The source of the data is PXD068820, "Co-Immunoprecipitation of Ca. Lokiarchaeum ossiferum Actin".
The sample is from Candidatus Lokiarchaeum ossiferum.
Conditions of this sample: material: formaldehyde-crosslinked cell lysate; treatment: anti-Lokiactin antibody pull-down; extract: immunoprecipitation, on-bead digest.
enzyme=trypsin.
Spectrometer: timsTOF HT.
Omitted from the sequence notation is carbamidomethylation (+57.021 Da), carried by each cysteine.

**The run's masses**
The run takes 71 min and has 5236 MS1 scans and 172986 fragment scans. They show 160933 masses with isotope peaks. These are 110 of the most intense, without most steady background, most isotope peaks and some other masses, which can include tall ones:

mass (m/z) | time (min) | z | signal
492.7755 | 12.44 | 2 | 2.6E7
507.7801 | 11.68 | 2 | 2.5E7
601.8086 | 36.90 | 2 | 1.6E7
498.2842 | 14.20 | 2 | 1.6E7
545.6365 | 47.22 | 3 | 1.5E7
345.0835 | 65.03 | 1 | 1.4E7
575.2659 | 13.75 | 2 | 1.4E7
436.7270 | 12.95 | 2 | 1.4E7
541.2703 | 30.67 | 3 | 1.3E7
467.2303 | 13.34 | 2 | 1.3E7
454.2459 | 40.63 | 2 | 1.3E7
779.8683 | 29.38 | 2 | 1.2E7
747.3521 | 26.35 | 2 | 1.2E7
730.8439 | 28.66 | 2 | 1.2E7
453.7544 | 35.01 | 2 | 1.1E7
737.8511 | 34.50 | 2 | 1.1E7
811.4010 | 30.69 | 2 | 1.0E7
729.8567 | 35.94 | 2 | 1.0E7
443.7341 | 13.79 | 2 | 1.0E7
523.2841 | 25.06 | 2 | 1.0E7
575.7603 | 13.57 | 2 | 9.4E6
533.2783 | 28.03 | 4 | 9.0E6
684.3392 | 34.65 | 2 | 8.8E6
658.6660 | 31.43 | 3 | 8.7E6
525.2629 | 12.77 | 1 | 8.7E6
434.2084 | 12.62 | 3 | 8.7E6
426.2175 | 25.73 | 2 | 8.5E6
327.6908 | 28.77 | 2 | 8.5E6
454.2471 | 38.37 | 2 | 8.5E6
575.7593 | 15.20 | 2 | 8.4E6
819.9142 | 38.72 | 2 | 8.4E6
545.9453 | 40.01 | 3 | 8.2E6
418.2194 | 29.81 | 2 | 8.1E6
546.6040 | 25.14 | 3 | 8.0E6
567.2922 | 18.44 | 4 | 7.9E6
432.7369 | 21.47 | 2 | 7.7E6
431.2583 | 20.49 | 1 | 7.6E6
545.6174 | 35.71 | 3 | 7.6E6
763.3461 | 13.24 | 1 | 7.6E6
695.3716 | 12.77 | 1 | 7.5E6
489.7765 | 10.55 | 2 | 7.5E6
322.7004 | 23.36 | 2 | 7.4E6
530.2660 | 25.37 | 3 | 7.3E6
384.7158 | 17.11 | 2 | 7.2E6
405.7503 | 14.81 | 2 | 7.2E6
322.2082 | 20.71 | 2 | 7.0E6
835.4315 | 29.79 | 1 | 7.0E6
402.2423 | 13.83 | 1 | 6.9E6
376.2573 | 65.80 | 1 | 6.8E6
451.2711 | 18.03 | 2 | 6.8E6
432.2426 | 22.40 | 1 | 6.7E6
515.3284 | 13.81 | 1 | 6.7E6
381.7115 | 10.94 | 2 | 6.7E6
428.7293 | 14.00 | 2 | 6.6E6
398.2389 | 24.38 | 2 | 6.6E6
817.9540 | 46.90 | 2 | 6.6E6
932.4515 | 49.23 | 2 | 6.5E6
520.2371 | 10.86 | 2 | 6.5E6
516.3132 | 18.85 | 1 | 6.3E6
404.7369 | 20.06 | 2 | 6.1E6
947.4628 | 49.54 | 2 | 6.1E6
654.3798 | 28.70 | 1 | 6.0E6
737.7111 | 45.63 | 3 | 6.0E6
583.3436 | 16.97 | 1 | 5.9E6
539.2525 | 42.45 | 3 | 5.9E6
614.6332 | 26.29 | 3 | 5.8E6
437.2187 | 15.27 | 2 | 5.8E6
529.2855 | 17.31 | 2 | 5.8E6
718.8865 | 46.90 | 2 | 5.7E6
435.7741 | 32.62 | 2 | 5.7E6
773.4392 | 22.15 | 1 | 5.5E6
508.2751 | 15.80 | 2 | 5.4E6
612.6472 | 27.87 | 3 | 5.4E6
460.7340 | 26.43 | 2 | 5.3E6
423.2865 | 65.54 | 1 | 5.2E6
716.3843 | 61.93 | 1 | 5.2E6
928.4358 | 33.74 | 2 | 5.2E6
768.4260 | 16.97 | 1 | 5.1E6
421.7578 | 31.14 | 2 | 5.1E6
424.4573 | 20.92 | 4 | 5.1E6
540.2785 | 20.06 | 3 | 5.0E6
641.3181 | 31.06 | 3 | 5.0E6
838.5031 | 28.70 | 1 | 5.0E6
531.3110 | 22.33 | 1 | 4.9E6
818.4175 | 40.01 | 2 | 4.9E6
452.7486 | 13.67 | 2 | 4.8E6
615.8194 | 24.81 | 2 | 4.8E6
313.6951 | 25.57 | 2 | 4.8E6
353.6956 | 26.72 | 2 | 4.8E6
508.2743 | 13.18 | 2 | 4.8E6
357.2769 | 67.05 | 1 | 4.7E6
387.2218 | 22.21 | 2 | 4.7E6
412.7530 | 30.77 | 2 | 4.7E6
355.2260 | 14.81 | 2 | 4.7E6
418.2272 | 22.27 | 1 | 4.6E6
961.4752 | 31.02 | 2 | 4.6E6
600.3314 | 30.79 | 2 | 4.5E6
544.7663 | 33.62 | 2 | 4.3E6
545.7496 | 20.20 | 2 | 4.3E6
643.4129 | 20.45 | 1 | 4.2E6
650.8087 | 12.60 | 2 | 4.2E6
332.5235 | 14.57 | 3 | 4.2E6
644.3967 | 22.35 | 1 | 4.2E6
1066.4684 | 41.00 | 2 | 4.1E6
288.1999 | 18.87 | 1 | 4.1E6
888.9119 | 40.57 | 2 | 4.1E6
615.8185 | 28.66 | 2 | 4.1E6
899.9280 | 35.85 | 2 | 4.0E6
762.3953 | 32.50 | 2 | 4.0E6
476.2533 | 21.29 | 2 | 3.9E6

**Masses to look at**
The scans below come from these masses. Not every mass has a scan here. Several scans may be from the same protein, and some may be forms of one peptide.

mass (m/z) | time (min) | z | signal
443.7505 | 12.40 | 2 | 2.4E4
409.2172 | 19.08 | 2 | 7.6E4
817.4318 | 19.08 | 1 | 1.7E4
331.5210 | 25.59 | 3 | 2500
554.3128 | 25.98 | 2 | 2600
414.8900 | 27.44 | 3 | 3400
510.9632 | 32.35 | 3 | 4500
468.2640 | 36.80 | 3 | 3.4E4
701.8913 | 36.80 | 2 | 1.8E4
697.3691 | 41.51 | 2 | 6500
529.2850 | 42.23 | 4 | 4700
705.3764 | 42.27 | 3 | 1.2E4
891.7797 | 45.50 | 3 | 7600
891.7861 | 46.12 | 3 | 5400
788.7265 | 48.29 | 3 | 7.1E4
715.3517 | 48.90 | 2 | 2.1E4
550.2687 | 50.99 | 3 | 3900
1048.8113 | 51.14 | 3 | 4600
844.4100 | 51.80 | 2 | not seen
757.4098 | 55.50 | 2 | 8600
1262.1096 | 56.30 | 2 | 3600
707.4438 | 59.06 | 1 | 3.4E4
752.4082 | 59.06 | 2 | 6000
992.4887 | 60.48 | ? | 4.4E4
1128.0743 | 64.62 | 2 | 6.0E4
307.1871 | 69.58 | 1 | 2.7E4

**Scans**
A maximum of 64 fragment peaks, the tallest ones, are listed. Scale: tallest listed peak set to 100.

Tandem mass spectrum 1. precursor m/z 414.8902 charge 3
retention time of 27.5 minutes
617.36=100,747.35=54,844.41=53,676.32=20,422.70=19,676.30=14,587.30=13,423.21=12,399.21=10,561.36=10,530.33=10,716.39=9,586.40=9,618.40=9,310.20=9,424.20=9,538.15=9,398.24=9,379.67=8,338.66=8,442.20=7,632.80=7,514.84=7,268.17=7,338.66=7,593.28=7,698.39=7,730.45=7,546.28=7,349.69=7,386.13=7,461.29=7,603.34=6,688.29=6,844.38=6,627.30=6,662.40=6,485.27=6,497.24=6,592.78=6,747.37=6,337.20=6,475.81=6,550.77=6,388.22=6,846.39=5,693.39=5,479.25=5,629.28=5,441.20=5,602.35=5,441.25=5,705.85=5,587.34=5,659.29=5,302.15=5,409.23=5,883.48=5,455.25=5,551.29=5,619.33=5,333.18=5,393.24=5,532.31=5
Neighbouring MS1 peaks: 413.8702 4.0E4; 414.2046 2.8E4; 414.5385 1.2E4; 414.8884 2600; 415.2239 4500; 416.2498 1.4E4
Ranked matches:
1. ITAIPAYNSHR, 0.99
Protein: MBL fold metallo-hydrolase (NEF87_000826, A0ABY6HMA0)
Peak identities: y3 399.21 | y5 676.32 | y5²⁺ 338.66 | y6 747.35 | y7 844.41 | y7²⁺ 422.70 | y8²⁺ 479.25 | y5-NH3 659.29 | b3-H2O 268.17

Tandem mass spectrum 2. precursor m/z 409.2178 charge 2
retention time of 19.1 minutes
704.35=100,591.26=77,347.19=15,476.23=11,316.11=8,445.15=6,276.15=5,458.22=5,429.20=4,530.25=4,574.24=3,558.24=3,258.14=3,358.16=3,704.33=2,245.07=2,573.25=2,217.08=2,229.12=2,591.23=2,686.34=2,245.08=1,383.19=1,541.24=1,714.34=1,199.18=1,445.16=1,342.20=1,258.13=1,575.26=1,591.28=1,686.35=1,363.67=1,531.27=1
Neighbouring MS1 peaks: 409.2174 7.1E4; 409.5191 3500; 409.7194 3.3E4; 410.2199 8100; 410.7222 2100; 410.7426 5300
Ranked matches:
1. ILDEAEK, 0.99
Protein: GTPase (NEF87_004676, A0ABY6I0P9)
Peak identities: y2 276.15 | y3 347.19 | y4 476.23 | y5 591.26 | y6 704.35 | b3 342.20 | y2-H2O 258.14 | y4-H2O 458.22 | y5-H2O 573.25 | y5-NH3 574.24 | y6-H2O 686.34 | a2 199.18 | internal-LD 229.12 | internal-DEA 316.11 | internal-LDE 358.16 | internal-LDEA 429.20

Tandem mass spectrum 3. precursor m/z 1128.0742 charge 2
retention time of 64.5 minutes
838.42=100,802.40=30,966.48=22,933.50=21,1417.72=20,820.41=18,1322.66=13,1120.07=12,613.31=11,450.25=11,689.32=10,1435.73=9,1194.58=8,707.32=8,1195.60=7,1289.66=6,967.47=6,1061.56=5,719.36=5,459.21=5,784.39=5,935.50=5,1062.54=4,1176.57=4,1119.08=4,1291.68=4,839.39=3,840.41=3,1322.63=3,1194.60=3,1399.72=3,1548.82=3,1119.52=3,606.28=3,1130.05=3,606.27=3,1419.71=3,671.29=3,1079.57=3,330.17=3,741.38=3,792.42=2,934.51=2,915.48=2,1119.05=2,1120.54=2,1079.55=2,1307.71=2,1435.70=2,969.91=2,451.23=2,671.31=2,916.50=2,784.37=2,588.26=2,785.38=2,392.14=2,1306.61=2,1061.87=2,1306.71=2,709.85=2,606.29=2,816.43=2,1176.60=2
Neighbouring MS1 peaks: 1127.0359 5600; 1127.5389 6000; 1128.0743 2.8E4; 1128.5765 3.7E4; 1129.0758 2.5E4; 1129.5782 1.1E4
Ranked matches: unassigned

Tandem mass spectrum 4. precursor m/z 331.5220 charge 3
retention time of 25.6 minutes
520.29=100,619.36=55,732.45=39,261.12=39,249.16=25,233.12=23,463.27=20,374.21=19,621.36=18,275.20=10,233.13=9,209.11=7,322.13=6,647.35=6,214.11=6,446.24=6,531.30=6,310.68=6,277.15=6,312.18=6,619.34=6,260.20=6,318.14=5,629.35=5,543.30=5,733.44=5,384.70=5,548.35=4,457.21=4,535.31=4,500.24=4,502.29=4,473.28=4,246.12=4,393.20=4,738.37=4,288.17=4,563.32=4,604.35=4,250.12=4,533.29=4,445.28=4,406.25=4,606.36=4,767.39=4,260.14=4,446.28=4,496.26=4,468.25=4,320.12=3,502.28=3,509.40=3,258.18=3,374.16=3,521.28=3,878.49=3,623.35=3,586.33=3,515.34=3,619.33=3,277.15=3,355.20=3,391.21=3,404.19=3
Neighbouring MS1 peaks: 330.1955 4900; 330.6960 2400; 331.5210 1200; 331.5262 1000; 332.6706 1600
Ranked matches:
1. PYLVGGMKK, 0.99
Protein: GTPase (NEF87_004676, A0ABY6I0P9)
Peak identities: y2 275.20 | y3 406.25 | y4 463.27 | y5 520.29 | y6 619.36 | y7 732.45 | b2 261.12 | b3 374.21 | b4 473.28 | y2-NH3 258.18 | y4-NH3 446.24 | y8-NH3 878.49 | a2 233.13 | a4 445.28 | internal-MK 260.14 | internal-YL 277.15

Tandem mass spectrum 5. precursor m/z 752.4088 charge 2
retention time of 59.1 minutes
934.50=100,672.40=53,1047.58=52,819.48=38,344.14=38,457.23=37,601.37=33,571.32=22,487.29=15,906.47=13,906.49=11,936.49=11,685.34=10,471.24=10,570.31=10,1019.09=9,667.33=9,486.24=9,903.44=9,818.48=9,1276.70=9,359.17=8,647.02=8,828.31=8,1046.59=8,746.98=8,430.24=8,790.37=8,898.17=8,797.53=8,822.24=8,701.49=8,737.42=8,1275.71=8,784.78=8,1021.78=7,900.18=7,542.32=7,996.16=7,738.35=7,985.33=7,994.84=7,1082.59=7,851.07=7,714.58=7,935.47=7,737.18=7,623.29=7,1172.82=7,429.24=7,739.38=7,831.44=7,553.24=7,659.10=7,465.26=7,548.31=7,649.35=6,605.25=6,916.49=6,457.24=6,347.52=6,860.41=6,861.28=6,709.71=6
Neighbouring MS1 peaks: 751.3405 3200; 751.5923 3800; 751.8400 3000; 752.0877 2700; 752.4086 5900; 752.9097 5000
Ranked matches:
1. EIDVDIAFLPVSGK picked at isotope +1, 0.35
Protein: MBL fold metallo-hydrolase (NEF87_000826, A0ABY6HMA0), if the peptide is right
Peak identities: y5 487.29 | y8 818.48 | y10 1046.59 | b4 457.23 | b6 685.34 | b8 903.44 | b6-H2O 667.33 | a4 429.24 | y8 M+1 819.48

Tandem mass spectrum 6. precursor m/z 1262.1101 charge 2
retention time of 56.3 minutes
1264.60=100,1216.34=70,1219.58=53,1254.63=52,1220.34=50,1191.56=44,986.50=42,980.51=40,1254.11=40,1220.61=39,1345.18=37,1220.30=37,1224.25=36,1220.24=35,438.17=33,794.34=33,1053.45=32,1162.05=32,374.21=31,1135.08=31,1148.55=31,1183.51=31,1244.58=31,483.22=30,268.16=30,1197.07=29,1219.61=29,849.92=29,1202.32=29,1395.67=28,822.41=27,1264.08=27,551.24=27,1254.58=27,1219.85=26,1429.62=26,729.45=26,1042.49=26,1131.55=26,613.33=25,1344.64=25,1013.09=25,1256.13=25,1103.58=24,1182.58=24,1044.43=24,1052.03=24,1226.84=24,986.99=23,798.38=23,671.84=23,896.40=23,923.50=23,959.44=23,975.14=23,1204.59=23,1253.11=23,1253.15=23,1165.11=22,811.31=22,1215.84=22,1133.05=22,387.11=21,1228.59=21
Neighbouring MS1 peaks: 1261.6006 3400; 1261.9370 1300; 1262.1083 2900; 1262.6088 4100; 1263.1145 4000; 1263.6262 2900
Ranked matches:
1. EEYEPYIEQGLVIYSGVDYQK picked at isotope +1, 0.25
Protein: GTPase (NEF87_004676, A0ABY6I0P9), if the peptide is right
Peak identities: y8 959.44 | y17²⁺ 986.50 | y20²⁺ 1197.07 | b6 811.31 | b8 1053.45 | precursor-NH3²⁺ 1253.11

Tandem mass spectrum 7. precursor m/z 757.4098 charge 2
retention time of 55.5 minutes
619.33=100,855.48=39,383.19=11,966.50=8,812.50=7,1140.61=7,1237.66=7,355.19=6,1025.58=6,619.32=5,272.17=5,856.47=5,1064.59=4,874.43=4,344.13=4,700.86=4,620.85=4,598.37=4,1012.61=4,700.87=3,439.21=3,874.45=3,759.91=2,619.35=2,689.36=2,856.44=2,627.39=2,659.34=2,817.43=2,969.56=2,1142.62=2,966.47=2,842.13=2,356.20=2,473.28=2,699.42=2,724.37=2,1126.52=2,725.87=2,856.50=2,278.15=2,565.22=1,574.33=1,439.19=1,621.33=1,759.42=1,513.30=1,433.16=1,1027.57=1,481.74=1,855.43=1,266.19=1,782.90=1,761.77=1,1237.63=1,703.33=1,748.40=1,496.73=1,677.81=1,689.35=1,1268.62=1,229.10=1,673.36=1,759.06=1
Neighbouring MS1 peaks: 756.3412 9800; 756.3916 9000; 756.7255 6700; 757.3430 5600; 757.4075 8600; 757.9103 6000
Ranked matches:
1. LYPN[Deamidated]GIPMIIEPR, 0.99
Protein: GTPase (NEF87_004676, A0ABY6I0P9)
Peak identities: y2 272.17 | y5 627.39 | y7 855.48 | y9 1025.58 | y9²⁺ 513.30 | y10 1140.61 | y11 1237.66 | y11²⁺ 619.33 | y12²⁺ 700.86 | b6 659.34 | b3-H2O 356.20 | precursor-H2O²⁺ 748.40 | internal-PN[Deamidated]GI 383.19

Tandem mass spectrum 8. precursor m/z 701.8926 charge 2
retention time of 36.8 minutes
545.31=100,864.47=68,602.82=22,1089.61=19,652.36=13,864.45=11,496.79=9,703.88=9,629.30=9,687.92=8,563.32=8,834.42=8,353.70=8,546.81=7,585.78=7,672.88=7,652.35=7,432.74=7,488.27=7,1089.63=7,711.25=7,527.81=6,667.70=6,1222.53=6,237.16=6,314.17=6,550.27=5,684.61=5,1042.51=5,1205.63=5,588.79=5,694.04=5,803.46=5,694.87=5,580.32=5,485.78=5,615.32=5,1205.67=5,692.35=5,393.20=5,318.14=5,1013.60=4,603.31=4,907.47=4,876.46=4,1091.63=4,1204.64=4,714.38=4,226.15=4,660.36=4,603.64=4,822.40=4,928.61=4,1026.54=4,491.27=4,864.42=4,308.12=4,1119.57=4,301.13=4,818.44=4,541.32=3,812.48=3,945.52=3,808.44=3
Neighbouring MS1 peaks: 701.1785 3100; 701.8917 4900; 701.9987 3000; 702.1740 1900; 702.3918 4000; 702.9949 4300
Ranked matches:
1. VVDPKPYLVGGMK, 0.99
Protein: GTPase (NEF87_004676, A0ABY6I0P9)
Peak identities: y5 491.27 | y8 864.47 | y8²⁺ 432.74 | y9²⁺ 496.79 | y10 1089.61 | y10²⁺ 545.31 | y11 1204.64 | y11²⁺ 602.82 | y12²⁺ 652.36 | b3 314.17 | b11²⁺ 563.32 | y9-NH3²⁺ 488.27 | y11 M+1 1205.63

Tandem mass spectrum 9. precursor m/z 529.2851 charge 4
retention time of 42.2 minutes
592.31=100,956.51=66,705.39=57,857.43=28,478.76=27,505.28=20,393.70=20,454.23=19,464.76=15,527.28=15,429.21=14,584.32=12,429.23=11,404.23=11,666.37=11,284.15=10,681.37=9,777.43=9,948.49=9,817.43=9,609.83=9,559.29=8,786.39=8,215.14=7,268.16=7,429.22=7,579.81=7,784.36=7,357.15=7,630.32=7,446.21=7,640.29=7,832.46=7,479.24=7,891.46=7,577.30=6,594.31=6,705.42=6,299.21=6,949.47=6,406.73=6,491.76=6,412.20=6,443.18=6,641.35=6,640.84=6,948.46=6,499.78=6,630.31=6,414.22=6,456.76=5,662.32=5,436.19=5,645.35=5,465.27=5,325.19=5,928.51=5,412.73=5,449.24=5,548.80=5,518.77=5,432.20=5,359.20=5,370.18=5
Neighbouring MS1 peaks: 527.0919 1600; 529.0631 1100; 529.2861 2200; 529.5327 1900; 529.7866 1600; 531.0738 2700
Ranked matches:
1. NLVQHGHAVPLGGELSTWAK, 0.99
Protein: H(2)/formate:CoB-CoM heterodisulfide,ferredoxin reductase subunit C1 (NEF87_002032, A0ABY6HSB2)
Peak identities: y3 404.23 | y4 505.28 | y6 705.39 | y8 891.46 | y9 948.49 | y11²⁺ 579.81 | b5 592.31 | b7 786.39 | b7²⁺ 393.70 | b8 857.43 | b8²⁺ 429.22 | b9 956.51 | b9²⁺ 478.76 | b10²⁺ 527.28 | b13²⁺ 640.84 | y7-NH3 817.43 | b10-NH3²⁺ 518.77 | a3 299.21 | a9 928.51 | internal-AVP 268.16 | internal-PLGG 325.19 | internal-STWA 446.21 | internal-PLGGE 454.23

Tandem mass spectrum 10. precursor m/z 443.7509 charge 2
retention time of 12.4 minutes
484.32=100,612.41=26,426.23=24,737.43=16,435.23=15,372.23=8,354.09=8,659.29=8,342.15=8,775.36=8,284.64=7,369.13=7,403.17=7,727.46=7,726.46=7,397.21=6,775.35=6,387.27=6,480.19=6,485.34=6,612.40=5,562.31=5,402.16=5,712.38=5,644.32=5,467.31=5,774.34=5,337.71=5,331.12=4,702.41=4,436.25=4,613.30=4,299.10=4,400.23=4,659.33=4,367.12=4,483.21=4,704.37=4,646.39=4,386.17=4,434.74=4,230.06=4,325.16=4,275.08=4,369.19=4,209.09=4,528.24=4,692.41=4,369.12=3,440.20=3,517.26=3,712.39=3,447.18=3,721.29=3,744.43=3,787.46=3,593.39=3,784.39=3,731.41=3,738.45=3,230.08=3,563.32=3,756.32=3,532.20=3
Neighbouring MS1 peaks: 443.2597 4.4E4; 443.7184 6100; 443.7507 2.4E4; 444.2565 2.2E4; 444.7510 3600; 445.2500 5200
Ranked matches:
1. CNKPIVR, 0.99
Protein: GTPase (NEF87_004676, A0ABY6I0P9)
Peak identities: y3 387.27 | y4 484.32 | y5 612.41 | y6 726.46 | b2 275.08 | b3 403.17 | b5 613.30 | b6 712.38 | y4-NH3 467.31 | b4-NH3 483.21 | precursor-H2O²⁺ 434.74 | precursor-NH3²⁺ 435.23

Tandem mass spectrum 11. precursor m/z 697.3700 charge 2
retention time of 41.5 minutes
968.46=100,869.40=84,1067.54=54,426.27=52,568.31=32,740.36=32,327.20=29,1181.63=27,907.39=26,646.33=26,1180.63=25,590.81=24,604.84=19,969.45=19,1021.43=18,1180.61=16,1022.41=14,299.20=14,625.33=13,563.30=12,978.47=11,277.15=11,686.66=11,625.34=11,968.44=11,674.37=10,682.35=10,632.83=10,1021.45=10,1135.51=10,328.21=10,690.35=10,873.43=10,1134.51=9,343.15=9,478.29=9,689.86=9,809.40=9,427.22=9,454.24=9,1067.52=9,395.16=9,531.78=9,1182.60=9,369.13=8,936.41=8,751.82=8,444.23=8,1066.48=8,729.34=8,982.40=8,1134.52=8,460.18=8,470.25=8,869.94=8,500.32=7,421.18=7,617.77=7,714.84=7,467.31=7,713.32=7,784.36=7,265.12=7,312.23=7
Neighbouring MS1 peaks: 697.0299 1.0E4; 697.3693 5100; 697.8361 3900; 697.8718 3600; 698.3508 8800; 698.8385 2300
Ranked matches:
1. NVLVVEDGPTLTH, 0.99
Protein: GTPase (NEF87_004676, A0ABY6I0P9)
Peak identities: y5 568.31 | y6 625.33 | y7 740.36 | y8 869.40 | y9 968.46 | y10 1067.54 | y11 1180.63 | y11²⁺ 590.81 | b3 327.20 | b4 426.27 | b8-NH3 809.40 | a3 299.20 | internal-VLV 312.23 | y11 M+1 1181.63

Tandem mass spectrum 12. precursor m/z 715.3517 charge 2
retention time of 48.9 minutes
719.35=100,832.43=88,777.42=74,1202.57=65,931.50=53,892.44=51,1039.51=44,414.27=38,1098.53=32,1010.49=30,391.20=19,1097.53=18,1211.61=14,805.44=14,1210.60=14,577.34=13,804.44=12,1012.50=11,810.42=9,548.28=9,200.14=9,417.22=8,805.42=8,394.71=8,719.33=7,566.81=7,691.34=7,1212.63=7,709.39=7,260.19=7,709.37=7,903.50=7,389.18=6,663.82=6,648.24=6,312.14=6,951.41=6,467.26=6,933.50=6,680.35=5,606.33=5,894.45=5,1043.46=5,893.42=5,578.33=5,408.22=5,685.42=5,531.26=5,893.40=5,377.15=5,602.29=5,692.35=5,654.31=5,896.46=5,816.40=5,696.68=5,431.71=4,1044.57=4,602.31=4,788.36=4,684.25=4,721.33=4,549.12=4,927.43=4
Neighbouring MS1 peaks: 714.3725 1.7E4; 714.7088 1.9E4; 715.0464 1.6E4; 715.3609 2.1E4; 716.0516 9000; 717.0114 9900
Ranked matches:
1. NIYFDPYQLEK, 0.99
Protein: MBL fold metallo-hydrolase (NEF87_000826, A0ABY6HMA0)
Peak identities: y6 777.42 | y7 892.44 | y8 1039.51 | y9 1202.57 | b3 391.20 | internal-PYQ 389.18
Likely interfering peptide: RDLYGNIVLSGGSTMYPGLK (3+), giving y4 414.27 | b4 548.28 | y5 577.34 | b6 719.35 | b7 832.43 | b8 931.50 | y10 1010.49 | y11 1097.53

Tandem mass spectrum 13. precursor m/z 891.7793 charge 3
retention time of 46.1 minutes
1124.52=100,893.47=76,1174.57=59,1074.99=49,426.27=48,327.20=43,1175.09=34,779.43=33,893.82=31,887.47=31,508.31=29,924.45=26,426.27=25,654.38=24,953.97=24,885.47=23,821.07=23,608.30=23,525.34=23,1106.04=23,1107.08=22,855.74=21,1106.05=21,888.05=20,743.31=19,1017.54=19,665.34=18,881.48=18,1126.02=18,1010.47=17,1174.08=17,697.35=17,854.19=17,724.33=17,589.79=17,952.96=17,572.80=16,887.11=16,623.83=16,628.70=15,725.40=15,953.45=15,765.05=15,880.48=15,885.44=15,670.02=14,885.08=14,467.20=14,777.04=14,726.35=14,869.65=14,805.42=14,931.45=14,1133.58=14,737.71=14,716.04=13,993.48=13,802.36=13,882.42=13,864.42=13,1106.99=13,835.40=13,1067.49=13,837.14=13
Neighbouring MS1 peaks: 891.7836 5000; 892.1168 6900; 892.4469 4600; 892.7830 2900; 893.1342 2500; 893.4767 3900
Ranked matches:
1. NVLVVEDGPTLTHGNM[Oxidation]AYGAGMIAAR, 0.45
2. NVLVVEDGPTLTHGNMAYGAGM[Oxidation]IAAR, 0.15
Protein: GTPase (NEF87_004676, A0ABY6I0P9), if the peptide is right
Peak identities (best match): y18²⁺ 924.45 | y19²⁺ 952.96 | y20²⁺ 1010.47 | y21²⁺ 1074.99 | y22²⁺ 1124.52 | y23²⁺ 1174.08 | b3 327.20 | b4 426.27 | b5 525.34 | b6 654.38 | b5-NH3 508.31

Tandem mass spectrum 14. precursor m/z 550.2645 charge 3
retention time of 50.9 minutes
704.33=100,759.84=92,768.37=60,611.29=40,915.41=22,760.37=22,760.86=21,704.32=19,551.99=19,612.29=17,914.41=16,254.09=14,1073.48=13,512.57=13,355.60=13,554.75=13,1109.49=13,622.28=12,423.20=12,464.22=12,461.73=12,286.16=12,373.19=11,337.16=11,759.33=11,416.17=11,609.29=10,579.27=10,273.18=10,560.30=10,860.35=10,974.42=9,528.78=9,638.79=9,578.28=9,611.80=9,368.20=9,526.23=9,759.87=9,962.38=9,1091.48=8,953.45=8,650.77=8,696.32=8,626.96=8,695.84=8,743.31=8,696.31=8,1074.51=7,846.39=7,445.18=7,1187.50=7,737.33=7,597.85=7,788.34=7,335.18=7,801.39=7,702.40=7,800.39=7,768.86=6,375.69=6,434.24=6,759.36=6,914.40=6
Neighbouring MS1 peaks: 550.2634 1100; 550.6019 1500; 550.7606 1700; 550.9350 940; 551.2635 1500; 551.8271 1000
Ranked matches:
1. IQWLGHDSFMVMGK, 0.90
Protein: MBL fold metallo-hydrolase (NEF87_000826, A0ABY6HMA0)
Peak identities: y3 335.18 | y4 434.24 | y8 914.41 | y9²⁺ 526.23 | y10²⁺ 554.75 | y11²⁺ 611.29 | y12²⁺ 704.33 | y13²⁺ 768.37 | y13³⁺ 512.57 | b6²⁺ 368.20 | y10-NH3 1091.48 | y13-H2O²⁺ 759.36 | y13-NH3²⁺ 759.84 | internal-LGHD 423.20

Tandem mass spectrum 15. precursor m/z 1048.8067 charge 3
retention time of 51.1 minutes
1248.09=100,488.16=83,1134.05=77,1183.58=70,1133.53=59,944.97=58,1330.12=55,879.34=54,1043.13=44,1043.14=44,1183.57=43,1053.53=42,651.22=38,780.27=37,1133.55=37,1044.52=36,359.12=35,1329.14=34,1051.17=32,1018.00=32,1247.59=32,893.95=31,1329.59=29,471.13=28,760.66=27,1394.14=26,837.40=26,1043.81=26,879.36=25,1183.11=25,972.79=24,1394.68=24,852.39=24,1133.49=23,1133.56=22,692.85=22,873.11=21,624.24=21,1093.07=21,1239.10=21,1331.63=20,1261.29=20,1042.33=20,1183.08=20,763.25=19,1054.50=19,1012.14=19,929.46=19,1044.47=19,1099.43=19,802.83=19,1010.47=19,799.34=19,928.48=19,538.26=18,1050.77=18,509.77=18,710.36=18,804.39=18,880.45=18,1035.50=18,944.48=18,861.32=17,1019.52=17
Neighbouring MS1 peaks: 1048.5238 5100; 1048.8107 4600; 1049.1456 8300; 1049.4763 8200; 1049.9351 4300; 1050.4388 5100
Ranked matches:
1. DNEEYEVCAFTIAGEQNVGTLEEQDRK, 0.99
Protein: GTPase (NEF87_004676, A0ABY6I0P9)
Peak identities: y6 804.39 | y8²⁺ 509.77 | y9²⁺ 538.26 | y15²⁺ 837.40 | y16²⁺ 893.95 | y17²⁺ 944.48 | y18²⁺ 1018.00 | y19²⁺ 1053.53 | y20²⁺ 1133.55 | y21²⁺ 1183.08 | y22²⁺ 1247.59 | y23²⁺ 1329.14 | y26³⁺ 1010.47 | b3 359.12 | b4 488.16 | b5 651.22 | b6 780.27 | b7 879.34 | y19-H2O²⁺ 1044.52 | y22-NH3²⁺ 1239.10 | b4-NH3 471.13 | b6-NH3 763.25 | b7-H2O 861.32 | precursor-NH3³⁺ 1043.13 | y20²⁺ M+1 1134.05

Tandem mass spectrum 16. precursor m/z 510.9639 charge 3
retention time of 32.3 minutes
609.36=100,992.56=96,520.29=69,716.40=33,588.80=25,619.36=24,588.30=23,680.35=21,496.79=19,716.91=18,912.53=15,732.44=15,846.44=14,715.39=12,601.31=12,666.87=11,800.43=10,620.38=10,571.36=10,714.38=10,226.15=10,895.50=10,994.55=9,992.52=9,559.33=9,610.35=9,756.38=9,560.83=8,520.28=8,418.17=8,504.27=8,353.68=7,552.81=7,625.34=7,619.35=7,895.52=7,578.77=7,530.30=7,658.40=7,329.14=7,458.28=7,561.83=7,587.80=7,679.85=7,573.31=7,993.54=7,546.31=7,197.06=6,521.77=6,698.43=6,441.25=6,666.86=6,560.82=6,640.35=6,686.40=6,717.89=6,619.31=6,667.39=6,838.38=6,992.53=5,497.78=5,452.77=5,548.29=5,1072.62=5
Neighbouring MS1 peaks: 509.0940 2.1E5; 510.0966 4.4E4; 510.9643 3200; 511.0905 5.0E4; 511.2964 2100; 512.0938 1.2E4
Against scan 8, this peptide measures about 128.10 Da heavier. Moved by the same mass, divided by the ion's charge: that scan's y5 to 619.36 (y6 here), y8 to 992.56 (y9 here), y8²⁺ to 496.79 (y9²⁺ here), y9²⁺ to 560.83 (y10²⁺ here), y10²⁺ to 609.36 (y11²⁺ here).
Ranked matches:
1. VVDPKPYLVGGMKK, 0.99
Protein: GTPase (NEF87_004676, A0ABY6I0P9)
Peak identities: y5 520.29 | y6 619.36 | y7 732.44 | y8 895.50 | y9 992.56 | y9²⁺ 496.79 | y10²⁺ 560.83 | y11²⁺ 609.36 | y12²⁺ 666.87 | y13²⁺ 716.40 | b8 912.53 | b6-NH3 619.35 | b9-NH3 994.55 | b9-NH3²⁺ 497.78 | internal-PK 226.15 | internal-PYLVG 530.30 | internal-PKPYLV 698.43

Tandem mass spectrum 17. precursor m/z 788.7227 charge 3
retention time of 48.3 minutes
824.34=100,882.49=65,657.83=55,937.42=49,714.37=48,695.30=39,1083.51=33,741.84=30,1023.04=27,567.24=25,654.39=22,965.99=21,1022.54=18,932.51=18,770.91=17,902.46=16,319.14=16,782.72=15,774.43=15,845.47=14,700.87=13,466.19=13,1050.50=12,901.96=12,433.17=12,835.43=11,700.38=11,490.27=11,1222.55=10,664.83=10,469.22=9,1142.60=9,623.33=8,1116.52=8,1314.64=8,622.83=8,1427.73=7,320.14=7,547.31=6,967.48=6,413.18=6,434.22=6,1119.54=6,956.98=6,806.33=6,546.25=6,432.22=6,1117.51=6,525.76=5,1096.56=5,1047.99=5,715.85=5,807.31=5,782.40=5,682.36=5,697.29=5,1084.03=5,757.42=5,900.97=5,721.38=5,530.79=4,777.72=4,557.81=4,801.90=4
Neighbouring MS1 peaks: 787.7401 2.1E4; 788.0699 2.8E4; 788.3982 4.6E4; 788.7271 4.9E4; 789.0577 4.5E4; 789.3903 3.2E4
Ranked matches:
1. VVAVREPMPYGDLIEQTCMR, 0.99
Protein: GTPase (NEF87_004676, A0ABY6I0P9)
Peak identities: y3 466.19 | y4 567.24 | y5 695.30 | y6 824.34 | y7 937.42 | y7²⁺ 469.22 | y8 1050.50 | y8²⁺ 525.76 | y10 1222.55 | y12²⁺ 741.84 | y17²⁺ 1047.99 | y18²⁺ 1083.51 | b6 654.39 | b8 882.49 | b9²⁺ 490.27 | b10 1142.60 | b12 1314.64 | b12²⁺ 657.83 | b13 1427.73 | b13²⁺ 714.37 | b14²⁺ 770.91 | b15²⁺ 835.43 | y6-H2O 806.33 | y6-NH3 807.31 | precursor-H2O³⁺ 782.72 | internal-PYGD 433.17

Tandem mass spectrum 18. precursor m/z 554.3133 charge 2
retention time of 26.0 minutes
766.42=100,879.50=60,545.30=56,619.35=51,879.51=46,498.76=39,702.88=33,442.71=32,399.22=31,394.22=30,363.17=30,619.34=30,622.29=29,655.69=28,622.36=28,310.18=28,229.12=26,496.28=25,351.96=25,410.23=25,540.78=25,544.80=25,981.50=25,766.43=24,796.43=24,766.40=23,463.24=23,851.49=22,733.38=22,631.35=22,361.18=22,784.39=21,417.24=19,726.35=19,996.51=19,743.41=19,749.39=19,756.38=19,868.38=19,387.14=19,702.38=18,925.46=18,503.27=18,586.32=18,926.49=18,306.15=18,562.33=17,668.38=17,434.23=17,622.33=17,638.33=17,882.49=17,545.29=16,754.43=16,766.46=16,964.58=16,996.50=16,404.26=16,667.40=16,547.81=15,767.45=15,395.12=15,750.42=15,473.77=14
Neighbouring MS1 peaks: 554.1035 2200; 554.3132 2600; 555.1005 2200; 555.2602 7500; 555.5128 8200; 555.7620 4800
Ranked matches:
1. EVIFGTGTRK, 0.75
Protein: Acetyl-CoA decarbonylase/synthase complex subunit gamma (NEF87_004234, A0ABY6HWP4), if the peptide is right
Peak identities: y3 404.26 | y5 562.33 | y6 619.35 | y6²⁺ 310.18 | y7 766.42 | y8 879.50 | b2 229.12 | y7-NH3 749.39 | precursor-H2O²⁺ 545.30

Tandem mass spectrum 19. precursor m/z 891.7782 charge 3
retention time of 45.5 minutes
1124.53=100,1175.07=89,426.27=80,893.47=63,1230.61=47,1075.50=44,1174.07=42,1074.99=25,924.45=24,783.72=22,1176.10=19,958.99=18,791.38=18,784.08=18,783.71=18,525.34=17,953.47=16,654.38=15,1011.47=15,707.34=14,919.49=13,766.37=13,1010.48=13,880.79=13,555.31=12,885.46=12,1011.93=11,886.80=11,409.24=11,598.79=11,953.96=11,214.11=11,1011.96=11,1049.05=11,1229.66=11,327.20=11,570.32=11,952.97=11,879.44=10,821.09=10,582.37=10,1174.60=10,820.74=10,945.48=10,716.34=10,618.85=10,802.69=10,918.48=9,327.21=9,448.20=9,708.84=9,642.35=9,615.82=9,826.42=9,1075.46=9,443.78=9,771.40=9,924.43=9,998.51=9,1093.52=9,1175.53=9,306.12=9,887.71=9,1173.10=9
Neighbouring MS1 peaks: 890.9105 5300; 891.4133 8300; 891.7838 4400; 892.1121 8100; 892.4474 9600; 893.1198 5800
Relative to scan 11, the neutral mass is about 1279.59 Da heavier. Recurring here: scan 11's b3 and b4. Moved by the same mass, divided by the ion's charge: scan 11's y11²⁺ to 1230.61 (y24²⁺ here).
Ranked matches:
1. NVLVVEDGPTLTHGNM[Oxidation]AYGAGMIAAR, 0.65
2. NVLVVEDGPTLTHGNMAYGAGM[Oxidation]IAAR, 0.25
Protein: GTPase (NEF87_004676, A0ABY6I0P9)
Peak identities (best match): y18²⁺ 924.45 | y19²⁺ 952.97 | y20²⁺ 1010.48 | y21²⁺ 1074.99 | y22²⁺ 1124.53 | y23²⁺ 1174.07 | y24²⁺ 1230.61 | y24³⁺ 820.74 | b3 327.20 | b4 426.27 | b5 525.34 | b6 654.38 | b8 826.42 | b4-NH3 409.24 | y19²⁺ M+1 953.47 | y21²⁺ M+1 1075.50

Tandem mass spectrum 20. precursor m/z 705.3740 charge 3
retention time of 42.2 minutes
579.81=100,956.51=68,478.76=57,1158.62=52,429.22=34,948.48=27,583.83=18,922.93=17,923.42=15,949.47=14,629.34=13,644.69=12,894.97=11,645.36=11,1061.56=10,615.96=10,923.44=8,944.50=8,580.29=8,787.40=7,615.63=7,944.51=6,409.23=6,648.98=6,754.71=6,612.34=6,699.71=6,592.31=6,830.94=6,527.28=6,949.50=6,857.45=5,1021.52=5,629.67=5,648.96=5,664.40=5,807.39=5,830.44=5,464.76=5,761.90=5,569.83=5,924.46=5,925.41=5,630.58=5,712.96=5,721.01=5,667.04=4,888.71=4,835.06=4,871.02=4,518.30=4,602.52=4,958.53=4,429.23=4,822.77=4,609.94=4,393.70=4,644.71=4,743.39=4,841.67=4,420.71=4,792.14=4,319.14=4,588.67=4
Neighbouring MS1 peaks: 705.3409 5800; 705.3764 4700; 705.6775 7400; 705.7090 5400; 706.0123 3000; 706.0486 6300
Same neutral mass as scan 9, in a different charge state and at about the same time. Shared peaks include that scan's b7²⁺, b8, b8²⁺, b9, b9²⁺, b10²⁺, y9 and y11²⁺.
Ranked matches:
1. NLVQHGHAVPLGGELSTWAK, 0.90
Protein: H(2)/formate:CoB-CoM heterodisulfide,ferredoxin reductase subunit C1 (NEF87_002032, A0ABY6HSB2)
Peak identities: y9 948.48 | y10 1061.56 | y11 1158.62 | y11²⁺ 579.81 | y12²⁺ 629.34 | y16²⁺ 830.44 | y18³⁺ 629.67 | b5 592.31 | b7²⁺ 393.70 | b8 857.45 | b8²⁺ 429.22 | b9 956.51 | b9²⁺ 478.76 | b10²⁺ 527.28 | b11²⁺ 583.83 | b12²⁺ 612.34 | b15²⁺ 761.90 | b8-NH3²⁺ 420.71 | precursor-NH3³⁺ 699.71 | y16²⁺ M+1 830.94

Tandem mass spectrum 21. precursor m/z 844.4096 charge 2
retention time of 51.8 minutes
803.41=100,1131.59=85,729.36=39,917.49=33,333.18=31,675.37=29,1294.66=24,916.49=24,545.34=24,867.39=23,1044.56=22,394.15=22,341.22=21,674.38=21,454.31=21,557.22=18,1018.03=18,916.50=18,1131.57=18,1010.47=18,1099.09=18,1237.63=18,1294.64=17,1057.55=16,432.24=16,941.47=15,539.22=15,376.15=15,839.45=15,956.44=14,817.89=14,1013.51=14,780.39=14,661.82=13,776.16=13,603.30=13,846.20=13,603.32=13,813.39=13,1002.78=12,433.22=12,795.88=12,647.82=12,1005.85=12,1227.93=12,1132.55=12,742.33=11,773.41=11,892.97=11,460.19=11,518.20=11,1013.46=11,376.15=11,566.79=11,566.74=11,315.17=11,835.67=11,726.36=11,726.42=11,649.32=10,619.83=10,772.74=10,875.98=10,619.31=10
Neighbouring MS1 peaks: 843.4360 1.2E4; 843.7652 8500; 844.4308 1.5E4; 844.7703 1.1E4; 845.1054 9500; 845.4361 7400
Ranked matches:
1. ETYYSQIEEIVGEK, 0.99
Protein: Tetratricopeptide repeat protein (NEF87_003838, A0ABY6HW32)
Peak identities: y3 333.18 | y4 432.24 | y5 545.34 | y6 674.38 | y7 803.41 | y8 916.50 | y9 1044.56 | y10 1131.59 | y11 1294.66 | y11²⁺ 647.82 | y12²⁺ 729.36 | b3 394.15 | b4 557.22 | y3-H2O 315.17 | b3-H2O 376.15 | b4-H2O 539.22 | b7-H2O 867.39

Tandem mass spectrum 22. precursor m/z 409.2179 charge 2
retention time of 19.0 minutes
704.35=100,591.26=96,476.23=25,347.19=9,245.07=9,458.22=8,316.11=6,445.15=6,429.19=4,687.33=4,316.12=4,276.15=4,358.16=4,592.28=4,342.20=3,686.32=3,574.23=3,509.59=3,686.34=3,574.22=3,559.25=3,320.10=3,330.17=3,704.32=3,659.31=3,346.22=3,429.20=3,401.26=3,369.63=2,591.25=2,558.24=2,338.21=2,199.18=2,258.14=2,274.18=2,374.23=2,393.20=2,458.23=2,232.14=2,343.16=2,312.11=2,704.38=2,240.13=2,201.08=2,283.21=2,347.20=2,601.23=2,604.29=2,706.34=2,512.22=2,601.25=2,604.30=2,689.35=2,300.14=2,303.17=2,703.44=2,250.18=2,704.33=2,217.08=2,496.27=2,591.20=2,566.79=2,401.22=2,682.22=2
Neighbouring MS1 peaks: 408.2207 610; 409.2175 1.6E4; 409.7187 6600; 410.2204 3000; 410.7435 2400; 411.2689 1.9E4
Same precursor as scan 2 and at about the same time. Shared peaks include that scan's b3, y2, y3, y4, y5 and y6.
Ranked matches:
1. ILDEAEK, 0.99
Protein: GTPase (NEF87_004676, A0ABY6I0P9)
Peak identities: y2 276.15 | y3 347.19 | y4 476.23 | y5 591.26 | y6 704.35 | b3 342.20 | y2-H2O 258.14 | y3-NH3 330.17 | y4-H2O 458.22 | y5-NH3 574.23 | y6-H2O 686.34 | a2 199.18 | internal-LDE 358.16 | internal-DEAE 445.15

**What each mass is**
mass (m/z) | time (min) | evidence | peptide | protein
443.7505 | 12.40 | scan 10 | CNKPIVR | GTPase (A0ABY6I0P9)
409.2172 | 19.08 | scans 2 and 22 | ILDEAEK | GTPase (A0ABY6I0P9)
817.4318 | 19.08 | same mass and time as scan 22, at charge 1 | ILDEAEK | GTPase (A0ABY6I0P9)
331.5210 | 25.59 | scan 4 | PYLVGGMKK | GTPase (A0ABY6I0P9)
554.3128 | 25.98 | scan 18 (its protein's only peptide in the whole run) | EVIFGTGTRK (uncertain) | Acetyl-CoA decarbonylase/synthase complex subunit gamma (A0ABY6HWP4), if the peptide is right (rests on one peptide)
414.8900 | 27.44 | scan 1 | ITAIPAYNSHR | MBL fold metallo-hydrolase (A0ABY6HMA0)
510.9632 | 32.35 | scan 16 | VVDPKPYLVGGMKK | GTPase (A0ABY6I0P9)
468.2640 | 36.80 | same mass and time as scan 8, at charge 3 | VVDPKPYLVGGMK | GTPase (A0ABY6I0P9)
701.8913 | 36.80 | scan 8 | VVDPKPYLVGGMK | GTPase (A0ABY6I0P9)
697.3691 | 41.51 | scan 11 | NVLVVEDGPTLTH | GTPase (A0ABY6I0P9)
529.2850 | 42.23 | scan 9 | NLVQHGHAVPLGGELSTWAK | H(2)/formate:CoB-CoM heterodisulfide,ferredoxin reductase subunit C1 (A0ABY6HSB2)
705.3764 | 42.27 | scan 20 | NLVQHGHAVPLGGELSTWAK | H(2)/formate:CoB-CoM heterodisulfide,ferredoxin reductase subunit C1 (A0ABY6HSB2)
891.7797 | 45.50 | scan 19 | NVLVVEDGPTLTHGNM[Oxidation]AYGAGMIAAR (site uncertain) | GTPase (A0ABY6I0P9)
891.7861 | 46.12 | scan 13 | NVLVVEDGPTLTHGNM[Oxidation]AYGAGMIAAR (only a guess) | GTPase (A0ABY6I0P9), if the peptide is right
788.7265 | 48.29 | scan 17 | VVAVREPMPYGDLIEQTCMR | GTPase (A0ABY6I0P9)
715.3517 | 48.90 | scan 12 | NIYFDPYQLEK | MBL fold metallo-hydrolase (A0ABY6HMA0)
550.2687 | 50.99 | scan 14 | IQWLGHDSFMVMGK | MBL fold metallo-hydrolase (A0ABY6HMA0)
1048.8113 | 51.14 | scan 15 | DNEEYEVCAFTIAGEQNVGTLEEQDRK | GTPase (A0ABY6I0P9)
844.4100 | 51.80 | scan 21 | ETYYSQIEEIVGEK | Tetratricopeptide repeat protein (A0ABY6HW32)
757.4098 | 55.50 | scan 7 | LYPN[Deamidated]GIPMIIEPR | GTPase (A0ABY6I0P9)
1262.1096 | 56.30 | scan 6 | EEYEPYIEQGLVIYSGVDYQK picked at isotope +1 (only a guess) | GTPase (A0ABY6I0P9), if the peptide is right
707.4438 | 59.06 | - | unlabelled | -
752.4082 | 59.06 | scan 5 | EIDVDIAFLPVSGK picked at isotope +1 (only a guess) | MBL fold metallo-hydrolase (A0ABY6HMA0), if the peptide is right
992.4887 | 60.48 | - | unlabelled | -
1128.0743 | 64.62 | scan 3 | unlabelled | -
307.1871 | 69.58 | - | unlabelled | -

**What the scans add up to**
- Scans 1, 12 and 14: 3 peptides of MBL fold metallo-hydrolase (NEF87_000826, A0ABY6HMA0). These scans cover residues 14-27, 30-40 and 110-120 of its 228 residues. Scan 5 may belong here too.
- Scans 2, 4, 7, 8, 10, 11, 15, 16, 17, 19 and 22: 10 peptides of GTPase (NEF87_004676, A0ABY6I0P9). These scans cover residues 26-52, 61-73, 158-177, 216-222, 322-347, 353-366 and 417-423 of its 450 residues. Scans 6 and 13 may belong here too.